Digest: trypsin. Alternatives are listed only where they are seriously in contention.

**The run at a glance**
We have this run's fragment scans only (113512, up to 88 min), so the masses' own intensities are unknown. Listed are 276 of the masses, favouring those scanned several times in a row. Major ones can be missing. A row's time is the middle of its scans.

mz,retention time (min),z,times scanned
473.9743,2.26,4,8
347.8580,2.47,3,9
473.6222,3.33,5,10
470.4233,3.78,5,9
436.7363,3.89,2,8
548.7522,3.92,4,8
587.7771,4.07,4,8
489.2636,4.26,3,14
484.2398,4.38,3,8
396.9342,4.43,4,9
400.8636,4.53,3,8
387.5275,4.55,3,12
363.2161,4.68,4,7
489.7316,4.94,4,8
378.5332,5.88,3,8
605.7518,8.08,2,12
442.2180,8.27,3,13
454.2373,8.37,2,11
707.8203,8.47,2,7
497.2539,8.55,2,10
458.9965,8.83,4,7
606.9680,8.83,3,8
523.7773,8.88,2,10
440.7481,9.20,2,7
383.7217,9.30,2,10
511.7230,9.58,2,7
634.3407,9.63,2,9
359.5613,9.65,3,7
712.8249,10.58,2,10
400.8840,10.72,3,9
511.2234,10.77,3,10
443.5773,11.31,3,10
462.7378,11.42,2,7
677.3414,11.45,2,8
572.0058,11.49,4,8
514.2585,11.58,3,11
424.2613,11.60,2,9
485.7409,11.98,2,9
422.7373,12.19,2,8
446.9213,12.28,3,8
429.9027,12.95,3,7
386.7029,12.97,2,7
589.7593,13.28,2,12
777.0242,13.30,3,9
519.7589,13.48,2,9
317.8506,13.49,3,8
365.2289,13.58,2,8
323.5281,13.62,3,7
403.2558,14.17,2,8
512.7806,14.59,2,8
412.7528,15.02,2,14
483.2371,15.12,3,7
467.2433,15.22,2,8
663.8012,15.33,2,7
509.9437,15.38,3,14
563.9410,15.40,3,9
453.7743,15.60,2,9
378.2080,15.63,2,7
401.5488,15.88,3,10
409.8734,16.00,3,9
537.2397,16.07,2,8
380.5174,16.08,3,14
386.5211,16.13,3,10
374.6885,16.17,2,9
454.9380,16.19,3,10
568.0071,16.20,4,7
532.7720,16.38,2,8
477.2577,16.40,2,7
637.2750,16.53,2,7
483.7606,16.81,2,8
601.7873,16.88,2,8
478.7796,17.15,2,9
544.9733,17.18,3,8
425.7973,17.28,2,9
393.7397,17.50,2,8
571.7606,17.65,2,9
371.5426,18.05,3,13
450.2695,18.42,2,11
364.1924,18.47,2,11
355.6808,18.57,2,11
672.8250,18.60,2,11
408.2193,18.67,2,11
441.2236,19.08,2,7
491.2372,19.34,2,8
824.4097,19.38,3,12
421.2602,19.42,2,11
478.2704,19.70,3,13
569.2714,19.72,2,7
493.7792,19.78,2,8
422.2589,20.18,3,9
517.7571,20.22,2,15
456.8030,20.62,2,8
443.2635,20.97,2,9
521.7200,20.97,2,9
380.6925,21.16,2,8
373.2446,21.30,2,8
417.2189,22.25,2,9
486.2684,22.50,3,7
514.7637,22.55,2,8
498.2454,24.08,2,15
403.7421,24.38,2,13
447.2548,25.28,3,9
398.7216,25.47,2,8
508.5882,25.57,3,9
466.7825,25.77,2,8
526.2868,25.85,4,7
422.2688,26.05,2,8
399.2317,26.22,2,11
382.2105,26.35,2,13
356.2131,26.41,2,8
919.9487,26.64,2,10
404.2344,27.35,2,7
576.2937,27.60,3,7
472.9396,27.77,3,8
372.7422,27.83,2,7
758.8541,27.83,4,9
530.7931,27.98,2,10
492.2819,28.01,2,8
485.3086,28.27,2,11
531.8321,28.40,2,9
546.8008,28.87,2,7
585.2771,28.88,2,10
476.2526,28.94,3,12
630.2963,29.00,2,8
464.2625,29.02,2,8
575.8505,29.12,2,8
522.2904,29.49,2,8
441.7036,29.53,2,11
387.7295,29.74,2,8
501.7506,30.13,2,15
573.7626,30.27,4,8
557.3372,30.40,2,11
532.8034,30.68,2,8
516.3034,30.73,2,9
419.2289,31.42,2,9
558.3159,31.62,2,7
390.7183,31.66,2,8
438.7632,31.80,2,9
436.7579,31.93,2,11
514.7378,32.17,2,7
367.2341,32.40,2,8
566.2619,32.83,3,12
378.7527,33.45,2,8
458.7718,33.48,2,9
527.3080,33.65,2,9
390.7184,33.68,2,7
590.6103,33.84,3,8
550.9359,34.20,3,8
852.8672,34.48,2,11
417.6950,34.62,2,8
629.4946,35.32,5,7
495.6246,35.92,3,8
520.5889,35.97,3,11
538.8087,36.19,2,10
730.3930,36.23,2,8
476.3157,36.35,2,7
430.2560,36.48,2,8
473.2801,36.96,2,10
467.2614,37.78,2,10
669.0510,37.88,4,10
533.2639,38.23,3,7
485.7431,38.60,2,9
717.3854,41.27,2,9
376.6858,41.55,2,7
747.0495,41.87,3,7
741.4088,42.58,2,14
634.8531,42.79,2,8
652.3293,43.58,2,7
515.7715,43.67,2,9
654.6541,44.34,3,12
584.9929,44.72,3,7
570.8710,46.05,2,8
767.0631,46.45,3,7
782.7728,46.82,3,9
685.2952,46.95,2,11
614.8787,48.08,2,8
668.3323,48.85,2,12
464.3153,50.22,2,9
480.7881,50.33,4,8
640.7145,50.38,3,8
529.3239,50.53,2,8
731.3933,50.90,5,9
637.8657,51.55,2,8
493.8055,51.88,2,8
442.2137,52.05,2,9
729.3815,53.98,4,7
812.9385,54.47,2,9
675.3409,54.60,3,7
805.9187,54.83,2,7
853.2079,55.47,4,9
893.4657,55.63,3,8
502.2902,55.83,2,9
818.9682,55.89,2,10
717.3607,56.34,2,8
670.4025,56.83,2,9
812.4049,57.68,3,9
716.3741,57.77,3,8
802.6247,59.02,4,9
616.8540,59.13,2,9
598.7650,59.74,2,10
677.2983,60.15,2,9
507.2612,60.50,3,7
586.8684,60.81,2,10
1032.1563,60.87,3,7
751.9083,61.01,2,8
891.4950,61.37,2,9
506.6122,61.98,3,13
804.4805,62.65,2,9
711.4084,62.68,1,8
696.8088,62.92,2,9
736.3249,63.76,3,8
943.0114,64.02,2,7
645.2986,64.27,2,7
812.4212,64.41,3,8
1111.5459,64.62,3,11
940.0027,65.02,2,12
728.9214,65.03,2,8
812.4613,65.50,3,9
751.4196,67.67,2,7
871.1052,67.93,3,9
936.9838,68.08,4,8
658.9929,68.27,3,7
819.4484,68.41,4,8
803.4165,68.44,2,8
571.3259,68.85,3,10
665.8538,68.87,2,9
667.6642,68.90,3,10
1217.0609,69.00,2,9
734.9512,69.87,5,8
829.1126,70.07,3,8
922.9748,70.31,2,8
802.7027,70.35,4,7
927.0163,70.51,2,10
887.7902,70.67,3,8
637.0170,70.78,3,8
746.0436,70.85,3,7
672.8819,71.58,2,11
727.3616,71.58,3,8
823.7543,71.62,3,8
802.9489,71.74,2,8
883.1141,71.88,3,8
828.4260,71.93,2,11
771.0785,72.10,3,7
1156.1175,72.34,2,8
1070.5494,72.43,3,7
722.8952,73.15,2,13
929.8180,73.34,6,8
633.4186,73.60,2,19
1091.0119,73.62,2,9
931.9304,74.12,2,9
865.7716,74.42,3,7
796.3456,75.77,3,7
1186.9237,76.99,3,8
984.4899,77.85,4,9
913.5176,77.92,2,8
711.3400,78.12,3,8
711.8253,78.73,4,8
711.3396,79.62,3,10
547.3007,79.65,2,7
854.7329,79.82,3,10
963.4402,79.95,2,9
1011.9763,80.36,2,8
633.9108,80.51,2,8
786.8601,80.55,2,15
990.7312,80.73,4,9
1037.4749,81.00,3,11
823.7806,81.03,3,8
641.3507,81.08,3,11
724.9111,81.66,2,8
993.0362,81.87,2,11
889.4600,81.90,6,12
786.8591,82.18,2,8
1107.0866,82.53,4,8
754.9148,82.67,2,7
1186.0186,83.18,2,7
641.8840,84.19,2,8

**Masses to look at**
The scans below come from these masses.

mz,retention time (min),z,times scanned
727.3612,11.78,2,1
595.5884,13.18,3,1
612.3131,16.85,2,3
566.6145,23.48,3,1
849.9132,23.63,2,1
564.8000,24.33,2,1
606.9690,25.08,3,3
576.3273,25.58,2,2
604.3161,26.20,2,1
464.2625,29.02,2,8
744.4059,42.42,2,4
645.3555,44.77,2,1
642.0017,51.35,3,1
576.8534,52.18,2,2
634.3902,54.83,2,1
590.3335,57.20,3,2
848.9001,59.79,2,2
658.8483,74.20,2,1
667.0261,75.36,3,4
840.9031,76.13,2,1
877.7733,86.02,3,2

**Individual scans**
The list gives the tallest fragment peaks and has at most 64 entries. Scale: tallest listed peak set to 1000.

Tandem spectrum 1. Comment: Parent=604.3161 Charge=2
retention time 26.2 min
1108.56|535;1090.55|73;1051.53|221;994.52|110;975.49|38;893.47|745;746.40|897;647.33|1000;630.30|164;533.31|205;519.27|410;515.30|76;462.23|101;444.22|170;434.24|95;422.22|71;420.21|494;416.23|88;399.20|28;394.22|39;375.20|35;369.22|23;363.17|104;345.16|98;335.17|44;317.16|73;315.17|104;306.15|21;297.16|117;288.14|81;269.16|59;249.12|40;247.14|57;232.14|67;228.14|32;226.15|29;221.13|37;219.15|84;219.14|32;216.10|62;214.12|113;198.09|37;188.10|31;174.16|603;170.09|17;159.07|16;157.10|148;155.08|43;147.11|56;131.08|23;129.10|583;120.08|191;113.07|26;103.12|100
Peak annotations: 647.33 -> y6, 746.40 -> y7, 893.47 -> y8, 129.10 -> a2, 1108.56 -> y11, 420.21 -> y4, 519.27 -> y5, 1051.53 -> y10, 120.08 -> imm F, 444.22 -> b5-H2O, 630.30 -> y6-NH3, 157.10 -> b2, 297.16 -> b4-H2O, 214.12 -> b3, 994.52 -> y9, 315.17 -> b4, 462.23 -> b5, 434.24 -> a5, 219.15 -> int. FV-CO, 288.14 -> int. VGM, 1090.55 -> y11-H2O, 232.14 -> y2, 216.10 -> int. GGT, 247.14 -> int. FV, 249.12 -> int. TF, 221.13 -> int. TF-CO, 198.09 -> int. GGT-H2O, 375.20 -> int. FVQ, 228.14 -> int. VQ, 159.07 -> int. GT
Top candidate: VGGTFVQVGMGR
Match probability: 0.99

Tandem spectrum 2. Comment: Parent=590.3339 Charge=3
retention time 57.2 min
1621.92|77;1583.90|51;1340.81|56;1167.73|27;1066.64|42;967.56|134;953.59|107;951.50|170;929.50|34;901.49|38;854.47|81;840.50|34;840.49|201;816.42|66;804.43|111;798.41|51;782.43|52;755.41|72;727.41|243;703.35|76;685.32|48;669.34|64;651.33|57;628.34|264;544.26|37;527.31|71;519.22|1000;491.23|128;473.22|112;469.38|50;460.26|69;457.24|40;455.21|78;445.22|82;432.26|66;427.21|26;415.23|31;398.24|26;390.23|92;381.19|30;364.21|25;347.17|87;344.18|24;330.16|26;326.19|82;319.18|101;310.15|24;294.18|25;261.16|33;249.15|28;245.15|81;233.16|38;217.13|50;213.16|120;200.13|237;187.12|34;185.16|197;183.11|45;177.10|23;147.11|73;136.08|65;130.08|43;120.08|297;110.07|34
Peak annotations: 120.08 -> imm F, 628.34 -> y6, 727.41 -> y7, 840.49 -> y8, 953.59 -> y9, 390.23 -> y4, 455.21 -> int. PEVE, 1621.92 -> y15, 147.11 -> y1, 816.42 -> b7, 669.34 -> int. PEVETI, 798.41 -> b7-H2O, 217.13 -> a2, 685.32 -> b6-H2O, 130.08 -> y1-NH3, 1066.64 -> y10, 929.50 -> b8, 110.07 -> imm H, 381.19 -> int. THAA, 1167.73 -> y11, 330.16 -> int. VET, 364.21 -> y7 2+, 344.18 -> int. ETI, 310.15 -> int. THA
Top candidate: FPEVETILLVTHAATK
Match probability: 0.99

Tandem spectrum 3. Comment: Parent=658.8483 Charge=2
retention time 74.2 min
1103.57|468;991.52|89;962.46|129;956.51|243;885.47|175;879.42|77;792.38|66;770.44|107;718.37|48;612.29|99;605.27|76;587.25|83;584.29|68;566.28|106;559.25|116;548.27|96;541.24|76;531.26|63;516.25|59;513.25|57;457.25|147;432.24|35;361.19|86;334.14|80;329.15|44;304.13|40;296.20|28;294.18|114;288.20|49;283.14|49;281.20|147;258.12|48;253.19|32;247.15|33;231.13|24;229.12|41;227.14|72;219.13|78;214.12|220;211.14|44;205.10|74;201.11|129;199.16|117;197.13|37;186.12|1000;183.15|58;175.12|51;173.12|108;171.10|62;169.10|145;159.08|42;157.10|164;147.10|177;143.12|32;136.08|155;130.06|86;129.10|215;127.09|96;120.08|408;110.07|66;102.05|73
Peak annotations: 186.12 -> a2, 1103.57 -> y9, 120.08 -> imm F, 956.51 -> y8, 214.12 -> b2, 885.47 -> y7, 136.08 -> imm Y, 457.25 -> y3, 294.18 -> y2, 770.44 -> y6, 361.19 -> b3, 334.14 -> int. FAD, 229.12 -> int. DL, 247.15 -> int. VF
Top candidate: NVFADLSLYFK
Match probability: 0.99

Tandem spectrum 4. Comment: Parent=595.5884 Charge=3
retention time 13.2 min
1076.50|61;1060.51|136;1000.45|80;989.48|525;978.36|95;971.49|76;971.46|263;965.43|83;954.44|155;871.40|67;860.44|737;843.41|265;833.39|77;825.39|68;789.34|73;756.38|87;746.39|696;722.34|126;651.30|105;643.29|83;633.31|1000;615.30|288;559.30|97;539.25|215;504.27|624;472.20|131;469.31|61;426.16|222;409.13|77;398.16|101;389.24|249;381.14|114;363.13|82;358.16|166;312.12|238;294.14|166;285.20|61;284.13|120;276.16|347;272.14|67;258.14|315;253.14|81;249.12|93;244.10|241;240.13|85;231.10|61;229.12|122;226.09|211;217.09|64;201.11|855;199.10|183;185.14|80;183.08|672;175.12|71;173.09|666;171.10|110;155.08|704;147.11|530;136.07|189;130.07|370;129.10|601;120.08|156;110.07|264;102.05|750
Peak annotations: 102.05 -> imm E, 504.27 -> y4, 147.11 -> y1, 258.14 -> a3, 722.34 -> y6, 229.12 -> b2, 651.30 -> y5, 965.43 -> y8
Top candidate: DIGSESTEDQAM[Oxidation]EDIK as its M+1 isotope
Match probability: 0.85

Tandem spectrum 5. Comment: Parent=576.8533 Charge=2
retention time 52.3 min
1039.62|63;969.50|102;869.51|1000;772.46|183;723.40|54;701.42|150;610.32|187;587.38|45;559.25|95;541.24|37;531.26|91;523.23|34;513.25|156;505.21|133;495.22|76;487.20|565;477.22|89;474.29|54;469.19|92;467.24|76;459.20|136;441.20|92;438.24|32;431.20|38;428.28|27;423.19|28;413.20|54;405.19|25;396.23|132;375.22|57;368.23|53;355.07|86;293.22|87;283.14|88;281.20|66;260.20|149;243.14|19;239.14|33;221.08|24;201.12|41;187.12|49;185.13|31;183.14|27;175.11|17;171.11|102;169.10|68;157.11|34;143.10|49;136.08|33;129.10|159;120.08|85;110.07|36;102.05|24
Peak annotations: 869.51 -> y8, 610.32 -> int. PANLVD, 772.46 -> y7, 129.10 -> y1-H2O, 701.42 -> y6, 260.20 -> y2, 396.23 -> int. LPAN, 171.11 -> b2, 1039.62 -> y10, 375.22 -> y3, 474.29 -> y4, 587.38 -> y5
Top candidate: LGLPANLVDLK
Match probability: 0.99

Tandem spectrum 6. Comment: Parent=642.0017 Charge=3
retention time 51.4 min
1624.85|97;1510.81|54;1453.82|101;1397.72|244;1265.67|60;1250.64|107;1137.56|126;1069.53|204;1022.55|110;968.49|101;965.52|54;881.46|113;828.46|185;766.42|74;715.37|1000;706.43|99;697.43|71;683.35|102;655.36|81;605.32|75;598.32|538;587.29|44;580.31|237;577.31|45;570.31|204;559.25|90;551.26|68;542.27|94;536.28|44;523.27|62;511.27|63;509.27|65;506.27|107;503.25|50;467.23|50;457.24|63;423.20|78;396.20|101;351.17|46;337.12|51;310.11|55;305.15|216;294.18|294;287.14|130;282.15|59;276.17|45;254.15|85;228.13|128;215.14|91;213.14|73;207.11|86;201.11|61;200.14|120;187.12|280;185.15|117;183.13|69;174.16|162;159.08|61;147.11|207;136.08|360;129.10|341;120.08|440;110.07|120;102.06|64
Peak annotations: 715.37 -> y6, 120.08 -> imm F, 1397.72 -> y12, 828.46 -> y7, 1137.56 -> y10, 110.07 -> imm H, 1022.55 -> y9, 1250.64 -> y11, 1624.85 -> y14, 423.20 -> int. LDGH, 605.32 -> b11 2+, 509.27 -> b5-H2O, 102.06 -> a1, 310.11 -> int. DGH, 965.52 -> y8, 1510.81 -> y13, 503.25 -> y9-NH3 2+
Top candidate: EGINIFLDGHIPSENLR
Match probability: 0.99

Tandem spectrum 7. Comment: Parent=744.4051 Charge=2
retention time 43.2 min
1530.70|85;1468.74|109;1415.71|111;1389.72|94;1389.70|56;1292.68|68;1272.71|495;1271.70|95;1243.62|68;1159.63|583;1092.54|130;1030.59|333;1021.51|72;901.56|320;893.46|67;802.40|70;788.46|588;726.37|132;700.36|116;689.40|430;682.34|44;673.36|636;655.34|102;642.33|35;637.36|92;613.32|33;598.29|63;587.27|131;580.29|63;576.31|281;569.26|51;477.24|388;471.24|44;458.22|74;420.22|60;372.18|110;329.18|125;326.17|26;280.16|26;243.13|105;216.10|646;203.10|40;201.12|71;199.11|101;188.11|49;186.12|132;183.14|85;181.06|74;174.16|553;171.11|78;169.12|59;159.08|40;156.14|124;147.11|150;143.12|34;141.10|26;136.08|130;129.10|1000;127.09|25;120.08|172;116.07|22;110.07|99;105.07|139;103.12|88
Peak annotations: 216.10 -> b2, 788.46 -> y8, 1159.63 -> y11, 1272.71 -> y12, 689.40 -> y7, 477.24 -> y5, 1030.59 -> y10, 576.31 -> y6, 587.27 -> b5, 329.18 -> b3, 700.36 -> b6, 372.18 -> int. IEE, 243.13 -> int. IE, 458.22 -> b4, 420.22 -> y4, 569.26 -> b5-H2O, 682.34 -> b6-H2O, 471.24 -> int. EEIV
Top candidate: SQIEEIVLVGGSTR
Match probability: 0.99

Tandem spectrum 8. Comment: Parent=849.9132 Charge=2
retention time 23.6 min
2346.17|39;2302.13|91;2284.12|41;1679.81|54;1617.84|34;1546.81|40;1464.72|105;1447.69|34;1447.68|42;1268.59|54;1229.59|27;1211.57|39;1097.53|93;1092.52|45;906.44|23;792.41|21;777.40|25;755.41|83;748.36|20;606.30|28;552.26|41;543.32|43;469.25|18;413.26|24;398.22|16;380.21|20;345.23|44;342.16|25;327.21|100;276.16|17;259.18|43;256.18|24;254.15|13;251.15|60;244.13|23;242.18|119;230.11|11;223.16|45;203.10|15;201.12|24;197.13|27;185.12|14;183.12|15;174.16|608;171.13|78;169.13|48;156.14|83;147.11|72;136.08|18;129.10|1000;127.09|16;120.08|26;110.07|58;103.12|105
Peak annotations: 129.10 -> y1-H2O, 147.11 -> y1, 251.15 -> b2, 110.07 -> imm H, 1092.52 -> y9, 223.16 -> a2, 1447.68 -> y12, 1211.57 -> y10-H2O, 606.30 -> y10-H2O 2+, 1229.59 -> y10, 120.08 -> imm F, 777.40 -> y7, 906.44 -> y8, 792.41 -> b6, 380.21 -> b3-H2O, 469.25 -> b4, 276.16 -> y2, 398.22 -> b3
Top candidate: HLFAHWETLSAEEK as its M+1 isotope
Match probability: 0.90

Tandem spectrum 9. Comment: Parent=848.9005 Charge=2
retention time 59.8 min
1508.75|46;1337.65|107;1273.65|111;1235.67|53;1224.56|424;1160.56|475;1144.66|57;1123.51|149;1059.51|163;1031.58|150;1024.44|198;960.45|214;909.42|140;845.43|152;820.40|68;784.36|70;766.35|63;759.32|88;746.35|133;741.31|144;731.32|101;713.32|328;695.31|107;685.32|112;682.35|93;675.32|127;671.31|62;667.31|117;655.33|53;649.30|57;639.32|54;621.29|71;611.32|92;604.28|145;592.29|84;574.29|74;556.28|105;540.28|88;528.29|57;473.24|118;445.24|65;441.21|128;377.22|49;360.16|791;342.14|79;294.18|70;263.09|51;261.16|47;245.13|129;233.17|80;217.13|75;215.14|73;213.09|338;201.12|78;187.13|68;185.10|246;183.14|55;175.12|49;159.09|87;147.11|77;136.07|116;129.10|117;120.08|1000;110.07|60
Peak annotations: 120.08 -> imm F, 360.16 -> b3, 1160.56 -> y10-CH4SO, 1224.56 -> y10, 213.09 -> b2, 960.45 -> y8-CH4SO, 1024.44 -> y8, 1059.51 -> y9-CH4SO, 1123.51 -> y9, 604.28 -> y4, 909.42 -> y7, 746.35 -> y6, 245.13 -> int. PF, 441.21 -> y3, 675.32 -> y5, 473.24 -> b4, 129.10 -> y1-H2O, 136.07 -> imm Y, 1273.65 -> y11-CH4SO, 1337.65 -> y11, 556.28 -> b5-H2O, 682.35 -> y6-CH4SO, 611.32 -> y5-CH4SO, 540.28 -> y4-CH4SO, 233.17 -> int. FI-CO, 342.14 -> b3-H2O, 217.13 -> int. PF-CO, 574.29 -> b5, 215.14 -> int. IT, 294.18 -> y2, 445.24 -> a4, 655.33 -> b6-H2O, 261.16 -> int. FI
Top candidate: DPFITVDYAAYM[Oxidation]FK
Match probability: 0.99

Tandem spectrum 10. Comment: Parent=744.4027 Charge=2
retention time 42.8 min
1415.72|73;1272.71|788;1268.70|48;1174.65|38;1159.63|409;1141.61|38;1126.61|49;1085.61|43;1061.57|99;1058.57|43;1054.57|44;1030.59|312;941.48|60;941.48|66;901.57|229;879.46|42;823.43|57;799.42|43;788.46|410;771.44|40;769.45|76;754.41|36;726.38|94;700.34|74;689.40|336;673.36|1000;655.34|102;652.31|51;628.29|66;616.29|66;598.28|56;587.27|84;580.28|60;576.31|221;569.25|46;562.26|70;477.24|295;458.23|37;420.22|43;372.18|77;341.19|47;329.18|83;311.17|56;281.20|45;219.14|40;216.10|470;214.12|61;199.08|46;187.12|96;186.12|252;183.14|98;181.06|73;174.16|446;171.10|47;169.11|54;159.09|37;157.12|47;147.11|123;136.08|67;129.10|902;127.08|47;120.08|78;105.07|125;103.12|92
Same precursor as scan 7 and at about the same time. The peaks in common include scan 7's y4, y5, y6, y7, y8, y10, y11 and y12.
Peak annotations: 1272.71 -> y12, 216.10 -> b2, 788.46 -> y8, 1159.63 -> y11, 689.40 -> y7, 1030.59 -> y10, 477.24 -> y5, 576.31 -> y6, 587.27 -> b5, 329.18 -> b3, 372.18 -> int. IEE, 700.34 -> b6, 311.17 -> b3-H2O, 569.25 -> b5-H2O, 420.22 -> y4, 799.42 -> b7, 771.44 -> y8-NH3, 458.23 -> b4
Top candidate: SQIEEIVLVGGSTR
Match probability: 0.90

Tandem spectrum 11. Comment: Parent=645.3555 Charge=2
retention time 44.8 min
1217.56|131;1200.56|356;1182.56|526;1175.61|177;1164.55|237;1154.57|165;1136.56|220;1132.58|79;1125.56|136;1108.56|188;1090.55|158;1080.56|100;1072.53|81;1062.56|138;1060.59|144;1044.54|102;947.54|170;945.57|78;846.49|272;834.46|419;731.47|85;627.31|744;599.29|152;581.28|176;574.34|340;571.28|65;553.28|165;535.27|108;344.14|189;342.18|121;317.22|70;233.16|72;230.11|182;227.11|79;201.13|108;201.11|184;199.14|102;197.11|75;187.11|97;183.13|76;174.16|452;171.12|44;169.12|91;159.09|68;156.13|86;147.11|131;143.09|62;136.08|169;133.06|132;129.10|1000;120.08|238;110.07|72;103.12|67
Peak annotations: 129.10 -> y1-H2O, 846.49 -> y8, 344.14 -> b3, 1175.61 -> y11, 1060.59 -> y10, 147.11 -> y1, 731.47 -> y7, 945.57 -> y9, 317.22 -> y3
Top candidate: IDDVDITSIGLK as its M+1 isotope
Match probability: 0.90

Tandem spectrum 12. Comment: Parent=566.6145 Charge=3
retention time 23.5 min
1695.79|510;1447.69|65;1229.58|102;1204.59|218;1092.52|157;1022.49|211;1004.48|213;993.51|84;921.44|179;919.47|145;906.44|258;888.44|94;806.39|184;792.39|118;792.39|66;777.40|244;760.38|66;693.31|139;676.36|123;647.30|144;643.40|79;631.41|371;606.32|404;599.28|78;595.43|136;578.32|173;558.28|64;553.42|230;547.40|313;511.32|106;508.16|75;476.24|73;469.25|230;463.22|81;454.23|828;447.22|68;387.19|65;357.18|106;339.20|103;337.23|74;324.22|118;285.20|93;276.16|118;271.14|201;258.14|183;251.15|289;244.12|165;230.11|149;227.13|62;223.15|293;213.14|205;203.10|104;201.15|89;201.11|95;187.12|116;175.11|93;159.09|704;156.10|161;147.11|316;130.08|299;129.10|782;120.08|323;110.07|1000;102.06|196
Peak annotations: 110.07 -> imm H, 159.09 -> imm W, 606.32 -> b5, 120.08 -> imm F, 147.11 -> y1, 223.15 -> a2, 251.15 -> b2, 906.44 -> y8, 777.40 -> y7, 469.25 -> b4, 1204.59 -> b10-H2O, 1004.48 -> b8-H2O, 1022.49 -> b8, 102.06 -> imm E, 258.14 -> y2-H2O, 921.44 -> b7, 578.32 -> a5, 1092.52 -> y9, 676.36 -> y6, 792.39 -> b6, 276.16 -> y2, 203.10 -> y3 2+, 1229.58 -> y10, 888.44 -> y8-H2O, 476.24 -> y4, 760.38 -> y7-NH3, 1447.69 -> y12, 387.19 -> y3-H2O
Top candidate: HLFAHWETLSAEEK
Match probability: 0.99

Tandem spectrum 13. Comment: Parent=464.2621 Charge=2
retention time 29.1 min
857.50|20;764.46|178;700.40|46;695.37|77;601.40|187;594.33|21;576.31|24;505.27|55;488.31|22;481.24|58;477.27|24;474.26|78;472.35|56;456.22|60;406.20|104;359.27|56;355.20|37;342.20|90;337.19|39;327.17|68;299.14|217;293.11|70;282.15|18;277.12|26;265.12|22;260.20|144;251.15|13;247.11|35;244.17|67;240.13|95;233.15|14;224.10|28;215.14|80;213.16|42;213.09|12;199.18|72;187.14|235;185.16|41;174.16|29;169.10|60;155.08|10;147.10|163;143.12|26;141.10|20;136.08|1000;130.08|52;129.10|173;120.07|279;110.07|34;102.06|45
Peak annotations: 136.08 -> imm Y, 299.14 -> a2, 601.40 -> y5, 764.46 -> y6, 129.10 -> y1-H2O, 260.20 -> y2, 406.20 -> int. YEL, 342.20 -> int. ELV, 293.11 -> int. YE, 472.35 -> y4, 359.27 -> y3, 505.27 -> int. YELV, 130.08 -> y1-NH3, 102.06 -> imm E, 213.16 -> int. LV, 185.16 -> int. LV-CO, 265.12 -> int. YE-CO
Top candidate: YYELVIK
Match probability: 0.99

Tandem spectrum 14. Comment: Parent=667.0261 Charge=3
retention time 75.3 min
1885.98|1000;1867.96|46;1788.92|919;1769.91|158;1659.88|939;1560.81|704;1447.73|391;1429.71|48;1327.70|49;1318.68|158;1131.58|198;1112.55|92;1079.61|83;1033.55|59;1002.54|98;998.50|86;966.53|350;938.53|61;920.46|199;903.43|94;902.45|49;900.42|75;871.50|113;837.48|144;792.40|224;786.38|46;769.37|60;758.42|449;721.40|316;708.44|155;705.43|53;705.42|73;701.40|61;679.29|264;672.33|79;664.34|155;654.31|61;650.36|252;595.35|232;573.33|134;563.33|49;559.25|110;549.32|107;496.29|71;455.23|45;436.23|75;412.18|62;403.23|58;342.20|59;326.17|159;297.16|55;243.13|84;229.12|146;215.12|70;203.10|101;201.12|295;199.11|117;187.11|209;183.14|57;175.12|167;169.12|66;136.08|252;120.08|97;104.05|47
Peak annotations: no assignments
Top candidate: unassigned

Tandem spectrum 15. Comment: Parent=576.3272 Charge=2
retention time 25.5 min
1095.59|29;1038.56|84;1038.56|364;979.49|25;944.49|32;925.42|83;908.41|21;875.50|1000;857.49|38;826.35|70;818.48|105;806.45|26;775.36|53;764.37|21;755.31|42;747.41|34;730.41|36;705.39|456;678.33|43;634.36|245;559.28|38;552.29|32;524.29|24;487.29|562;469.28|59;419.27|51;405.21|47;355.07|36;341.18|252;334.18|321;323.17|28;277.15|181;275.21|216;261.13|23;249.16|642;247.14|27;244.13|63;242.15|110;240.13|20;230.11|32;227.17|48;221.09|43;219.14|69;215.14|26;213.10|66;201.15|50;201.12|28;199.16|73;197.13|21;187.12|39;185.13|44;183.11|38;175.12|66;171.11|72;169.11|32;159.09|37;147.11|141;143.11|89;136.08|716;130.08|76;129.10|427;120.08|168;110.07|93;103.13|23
Peak annotations: 875.50 -> y8, 136.08 -> imm Y, 249.16 -> a2, 487.29 -> y4, 705.39 -> y6, 129.10 -> y1-H2O, 1038.56 -> y9, 334.18 -> b3, 341.18 -> int. PDK, 634.36 -> y5, 275.21 -> y2, 277.15 -> b2, 120.08 -> imm F, 147.11 -> y1, 242.15 -> int. GIA, 818.48 -> y7, 244.13 -> int. DK, 469.28 -> y4-H2O, 405.21 -> int. YGIA, 221.09 -> int. YG, 857.49 -> y8-H2O
Top candidate: IYGIAFPDKK
Match probability: 0.99

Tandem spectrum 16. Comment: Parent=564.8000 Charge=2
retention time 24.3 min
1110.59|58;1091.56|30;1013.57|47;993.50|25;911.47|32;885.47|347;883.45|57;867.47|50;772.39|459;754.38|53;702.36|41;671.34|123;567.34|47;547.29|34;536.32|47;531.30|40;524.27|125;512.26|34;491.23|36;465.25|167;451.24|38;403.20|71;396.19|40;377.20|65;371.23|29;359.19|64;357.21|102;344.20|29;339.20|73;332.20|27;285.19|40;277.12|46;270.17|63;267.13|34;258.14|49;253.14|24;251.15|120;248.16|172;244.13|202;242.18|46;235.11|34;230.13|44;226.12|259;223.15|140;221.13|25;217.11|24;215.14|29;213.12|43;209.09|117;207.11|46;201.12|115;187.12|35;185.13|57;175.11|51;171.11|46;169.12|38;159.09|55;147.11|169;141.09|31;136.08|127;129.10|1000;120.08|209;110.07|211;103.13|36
Peak annotations: 129.10 -> y1-H2O, 772.39 -> y6, 885.47 -> y7, 226.12 -> b2-H2O, 120.08 -> imm F, 244.13 -> b2, 248.16 -> y2, 524.27 -> y4, 671.34 -> y5, 357.21 -> b3, 339.20 -> b3-H2O, 377.20 -> y3, 359.19 -> y3-H2O, 754.38 -> y6-H2O, 867.47 -> y7-H2O, 1013.57 -> y8, 396.19 -> int. TFF
Top candidate: DKITFFETK
Match probability: 0.99

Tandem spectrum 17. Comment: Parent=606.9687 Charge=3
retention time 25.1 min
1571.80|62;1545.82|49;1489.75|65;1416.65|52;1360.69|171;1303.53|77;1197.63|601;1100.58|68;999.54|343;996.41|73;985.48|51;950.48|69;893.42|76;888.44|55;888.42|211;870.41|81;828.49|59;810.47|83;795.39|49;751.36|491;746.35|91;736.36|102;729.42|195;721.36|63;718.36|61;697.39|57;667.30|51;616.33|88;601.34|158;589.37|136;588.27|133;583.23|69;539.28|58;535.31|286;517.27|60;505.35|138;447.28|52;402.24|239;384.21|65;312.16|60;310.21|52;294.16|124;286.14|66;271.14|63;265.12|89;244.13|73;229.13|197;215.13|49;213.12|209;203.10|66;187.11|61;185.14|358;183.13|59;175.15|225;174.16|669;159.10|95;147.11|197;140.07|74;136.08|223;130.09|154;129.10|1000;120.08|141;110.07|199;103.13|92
Peak annotations: 129.10 -> y1-H2O, 1197.63 -> y10, 751.36 -> y6, 136.08 -> imm Y, 888.42 -> y7, 110.07 -> imm H, 1360.69 -> y11, 736.36 -> y12-H2O 2+, 870.41 -> y7-H2O, 1100.58 -> y9, 203.10 -> a2, 1489.75 -> y12, 1571.80 -> y13-NH3, 312.16 -> b3-H2O, 539.28 -> y4, 310.21 -> int. PVL, 447.28 -> int. PVLH
Top candidate: ETVEYPVLHPDQYTK
Match probability: 0.99

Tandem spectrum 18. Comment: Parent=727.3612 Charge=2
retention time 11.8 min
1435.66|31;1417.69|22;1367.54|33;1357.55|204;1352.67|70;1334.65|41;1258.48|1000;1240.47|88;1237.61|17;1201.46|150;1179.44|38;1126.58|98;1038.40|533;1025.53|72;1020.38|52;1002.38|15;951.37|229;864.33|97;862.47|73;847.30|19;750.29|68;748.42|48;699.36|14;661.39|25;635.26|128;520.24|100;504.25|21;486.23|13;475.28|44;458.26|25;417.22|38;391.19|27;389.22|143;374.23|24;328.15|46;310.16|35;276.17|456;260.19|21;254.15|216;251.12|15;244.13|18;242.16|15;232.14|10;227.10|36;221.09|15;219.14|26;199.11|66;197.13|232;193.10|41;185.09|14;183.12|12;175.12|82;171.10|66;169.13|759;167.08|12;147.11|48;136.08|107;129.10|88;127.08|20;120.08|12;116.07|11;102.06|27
Peak annotations: 136.08 -> imm Y, 1126.58 -> y10, 862.47 -> y8, 1025.53 -> y9, 1352.67 -> y12, 199.11 -> b2, 748.42 -> y7, 328.15 -> b3, 475.28 -> y4, 1334.65 -> y12-H2O, 102.06 -> imm E, 661.39 -> y6, 458.26 -> y4-NH3, 1237.61 -> y11-H2O
Top candidate: TPETYNSSVTNLK
Match probability: 0.90

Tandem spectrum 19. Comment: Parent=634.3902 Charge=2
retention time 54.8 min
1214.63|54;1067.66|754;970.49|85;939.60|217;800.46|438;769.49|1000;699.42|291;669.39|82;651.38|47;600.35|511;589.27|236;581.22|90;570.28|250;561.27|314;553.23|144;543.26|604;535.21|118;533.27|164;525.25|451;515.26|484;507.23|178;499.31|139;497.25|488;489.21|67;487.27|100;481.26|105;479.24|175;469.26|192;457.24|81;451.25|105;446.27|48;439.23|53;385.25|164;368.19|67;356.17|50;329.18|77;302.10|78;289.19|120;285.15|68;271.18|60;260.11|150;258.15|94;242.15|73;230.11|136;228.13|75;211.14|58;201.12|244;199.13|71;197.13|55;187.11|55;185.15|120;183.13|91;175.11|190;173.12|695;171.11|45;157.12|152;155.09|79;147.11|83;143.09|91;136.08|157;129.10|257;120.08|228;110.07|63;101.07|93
Peak annotations: 769.49 -> y7, 1067.66 -> y11, 939.60 -> y9, 385.25 -> y7 2+, 258.15 -> b3, 329.18 -> b4, 242.15 -> int. AGL, 285.15 -> int. VGAG, 368.19 -> b5-H2O, 271.18 -> y2-NH3, 446.27 -> y4
Top candidate: TVGAGLPIIGTLR
Match probability: 0.80

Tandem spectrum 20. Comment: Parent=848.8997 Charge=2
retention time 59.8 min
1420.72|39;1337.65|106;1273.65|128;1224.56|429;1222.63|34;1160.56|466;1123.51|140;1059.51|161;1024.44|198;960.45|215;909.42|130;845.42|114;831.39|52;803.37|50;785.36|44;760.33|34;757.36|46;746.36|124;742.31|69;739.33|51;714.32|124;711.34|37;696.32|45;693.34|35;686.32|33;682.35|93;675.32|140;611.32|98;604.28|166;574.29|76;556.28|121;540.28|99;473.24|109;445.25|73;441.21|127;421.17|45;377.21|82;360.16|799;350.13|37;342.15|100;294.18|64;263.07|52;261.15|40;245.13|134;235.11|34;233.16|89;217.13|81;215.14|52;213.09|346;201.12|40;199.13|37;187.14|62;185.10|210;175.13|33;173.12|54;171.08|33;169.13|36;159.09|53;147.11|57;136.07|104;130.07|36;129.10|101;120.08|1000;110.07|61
The same precursor as scan 9 and at about the same time. The peaks in common include scan 9's y4, y5, y6, y7, y8, y9, y10 and y11.
Peak annotations: 120.08 -> imm F, 360.16 -> b3, 1160.56 -> y10-CH4SO, 1224.56 -> y10, 213.09 -> b2, 960.45 -> y8-CH4SO, 1024.44 -> y8, 604.28 -> y4, 1059.51 -> y9-CH4SO, 1123.51 -> y9, 675.32 -> y5, 245.13 -> int. PF, 909.42 -> y7, 1273.65 -> y11-CH4SO, 441.21 -> y3, 746.36 -> y6, 556.28 -> b5-H2O, 845.42 -> y7-CH4SO, 473.24 -> b4, 1337.65 -> y11, 136.07 -> imm Y, 129.10 -> y1-H2O, 540.28 -> y4-CH4SO, 611.32 -> y5-CH4SO, 682.35 -> y6-CH4SO, 217.13 -> int. PF-CO, 574.29 -> b5, 445.25 -> a4, 294.18 -> y2, 147.11 -> y1, 421.17 -> int. DYAA, 1420.72 -> y12-CH4SO, 350.13 -> int. DYA, 235.11 -> int. YA
Top candidate: DPFITVDYAAYM[Oxidation]FK
Match probability: 0.99

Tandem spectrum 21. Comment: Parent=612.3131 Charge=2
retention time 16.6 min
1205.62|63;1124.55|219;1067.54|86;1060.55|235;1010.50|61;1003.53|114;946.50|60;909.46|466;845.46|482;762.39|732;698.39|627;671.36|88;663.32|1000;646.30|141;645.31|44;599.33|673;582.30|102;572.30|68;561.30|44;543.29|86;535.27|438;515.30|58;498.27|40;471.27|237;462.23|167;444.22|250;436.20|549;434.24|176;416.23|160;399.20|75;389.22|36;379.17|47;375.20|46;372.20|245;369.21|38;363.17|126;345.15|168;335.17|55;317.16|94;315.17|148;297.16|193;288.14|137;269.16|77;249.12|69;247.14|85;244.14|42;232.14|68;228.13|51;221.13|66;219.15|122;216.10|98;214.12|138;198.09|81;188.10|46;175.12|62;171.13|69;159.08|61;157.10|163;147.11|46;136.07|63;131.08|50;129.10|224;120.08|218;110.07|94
Against scan 1, the neutral mass is about 15.99 Da heavier. The peaks in common include scan 1's b2, b3, b4, b5 and y2. Moved by the same mass: that scan's y4 to 436.20, y5 to 535.27, y6 to 663.32, y7 to 762.39, y8 to 909.46.
Peak annotations: 663.32 -> y6, 762.39 -> y7, 599.33 -> y6-CH4SO, 698.39 -> y7-CH4SO, 436.20 -> y4, 845.46 -> y8-CH4SO, 909.46 -> y8, 535.27 -> y5, 444.22 -> b5-H2O, 372.20 -> y4-CH4SO, 471.27 -> y5-CH4SO, 1060.55 -> y11-CH4SO, 1124.55 -> y11, 120.08 -> imm F, 297.16 -> b4-H2O, 434.24 -> a5, 462.23 -> b5, 157.10 -> b2, 315.17 -> b4, 646.30 -> y6-NH3, 214.12 -> b3, 363.17 -> int. GGTF, 219.15 -> int. FV-CO, 1003.53 -> y10-CH4SO, 216.10 -> int. GGT, 543.29 -> b6-H2O, 1067.54 -> y10, 247.14 -> int. FV, 249.12 -> int. TF, 232.14 -> y2, 221.13 -> int. TF-CO, 175.12 -> y1, 1010.50 -> y9, 228.13 -> int. VQ, 379.17 -> y3, 375.20 -> int. FVQ, 561.30 -> b6
Top candidate: VGGTFVQVGM[Oxidation]GR
Match probability: 0.99

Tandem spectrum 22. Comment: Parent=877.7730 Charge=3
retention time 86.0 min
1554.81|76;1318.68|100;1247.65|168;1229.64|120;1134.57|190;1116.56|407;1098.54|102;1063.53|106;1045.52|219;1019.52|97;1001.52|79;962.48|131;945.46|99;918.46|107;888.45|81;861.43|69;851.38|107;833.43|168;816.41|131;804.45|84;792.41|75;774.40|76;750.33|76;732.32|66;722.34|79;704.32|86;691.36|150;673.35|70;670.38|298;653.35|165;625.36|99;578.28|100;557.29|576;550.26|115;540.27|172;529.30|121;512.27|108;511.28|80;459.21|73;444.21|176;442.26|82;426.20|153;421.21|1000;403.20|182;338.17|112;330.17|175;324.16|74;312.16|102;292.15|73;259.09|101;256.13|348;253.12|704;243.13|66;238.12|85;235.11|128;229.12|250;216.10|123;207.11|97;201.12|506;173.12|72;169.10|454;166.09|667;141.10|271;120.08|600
Peak annotations: 421.21 -> y4, 253.12 -> y2, 166.09 -> y1, 120.08 -> imm F, 557.29 -> b5, 201.12 -> a2, 169.10 -> int. PA, 1116.56 -> b10-H2O, 256.13 -> int. PAS, 670.38 -> b6, 141.10 -> int. PA-CO, 229.12 -> b2, 1045.52 -> b9-H2O, 1134.57 -> b10, 403.20 -> y4-H2O, 444.21 -> b4, 330.17 -> b3, 540.27 -> b5-NH3, 1247.65 -> b11, 833.43 -> b7, 653.35 -> b6-NH3, 426.20 -> b4-H2O, 962.48 -> b8, 816.41 -> b7-NH3, 235.11 -> y2-H2O, 216.10 -> int. TN, 529.30 -> a5, 1229.64 -> b11-H2O, 1063.53 -> b9, 312.16 -> b3-H2O, 259.09 -> int. EE, 945.46 -> b8-NH3, 238.12 -> int. PAS-H2O, 459.21 -> int. SLEE, 243.13 -> int. LE
Top candidate: DLTNLLYETALLTSGFSLEEPASF
Match probability: 0.99

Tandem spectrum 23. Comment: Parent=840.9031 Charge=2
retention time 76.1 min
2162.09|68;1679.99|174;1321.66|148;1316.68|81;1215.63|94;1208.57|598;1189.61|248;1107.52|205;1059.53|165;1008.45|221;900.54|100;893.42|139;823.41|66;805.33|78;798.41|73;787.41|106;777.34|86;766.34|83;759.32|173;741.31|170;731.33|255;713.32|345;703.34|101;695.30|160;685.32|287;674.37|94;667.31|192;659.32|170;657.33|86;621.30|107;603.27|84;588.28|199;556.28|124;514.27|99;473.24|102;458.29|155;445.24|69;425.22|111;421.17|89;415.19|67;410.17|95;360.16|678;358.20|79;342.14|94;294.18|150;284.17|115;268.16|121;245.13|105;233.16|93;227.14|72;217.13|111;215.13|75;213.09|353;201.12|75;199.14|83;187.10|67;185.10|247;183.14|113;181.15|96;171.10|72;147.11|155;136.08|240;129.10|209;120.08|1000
Compared with scan 20, this peptide measures about 15.99 Da lighter. The peaks in common include that scan's b3, b4 and y2. Shifted by that mass: scan 20's y3 to 425.22, y4 to 588.28, y5 to 659.32, y7 to 893.42, y8 to 1008.45.
Peak annotations: 120.08 -> imm F, 360.16 -> b3, 1208.57 -> y10, 136.08 -> imm Y, 1008.45 -> y8, 1107.52 -> y9, 588.28 -> y4, 659.32 -> y5, 294.18 -> y2, 1321.66 -> y11, 893.42 -> y7, 556.28 -> b5-H2O, 425.22 -> y3, 473.24 -> b4, 342.14 -> b3-H2O, 421.17 -> int. DYAA, 445.24 -> a4
Top candidate: DPFITVDYAAYMFK
Match probability: 0.99

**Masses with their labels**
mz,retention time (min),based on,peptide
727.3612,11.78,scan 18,TPETYNSSVTNLK
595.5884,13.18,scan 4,DIGSESTEDQAM[Oxidation]EDIK as its M+1 isotope
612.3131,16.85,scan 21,VGGTFVQVGM[Oxidation]GR
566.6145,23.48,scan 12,HLFAHWETLSAEEK
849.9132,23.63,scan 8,HLFAHWETLSAEEK as its M+1 isotope
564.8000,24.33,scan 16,DKITFFETK
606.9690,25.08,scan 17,ETVEYPVLHPDQYTK
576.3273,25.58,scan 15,IYGIAFPDKK
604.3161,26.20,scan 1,VGGTFVQVGMGR
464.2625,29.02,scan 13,YYELVIK
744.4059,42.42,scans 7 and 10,SQIEEIVLVGGSTR
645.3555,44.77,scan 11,IDDVDITSIGLK as its M+1 isotope
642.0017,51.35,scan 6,EGINIFLDGHIPSENLR
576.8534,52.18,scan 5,LGLPANLVDLK
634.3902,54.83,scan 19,TVGAGLPIIGTLR (uncertain)
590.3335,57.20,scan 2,FPEVETILLVTHAATK
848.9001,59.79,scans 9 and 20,DPFITVDYAAYM[Oxidation]FK
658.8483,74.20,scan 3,NVFADLSLYFK
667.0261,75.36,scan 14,unknown
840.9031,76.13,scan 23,DPFITVDYAAYMFK
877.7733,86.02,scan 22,DLTNLLYETALLTSGFSLEEPASF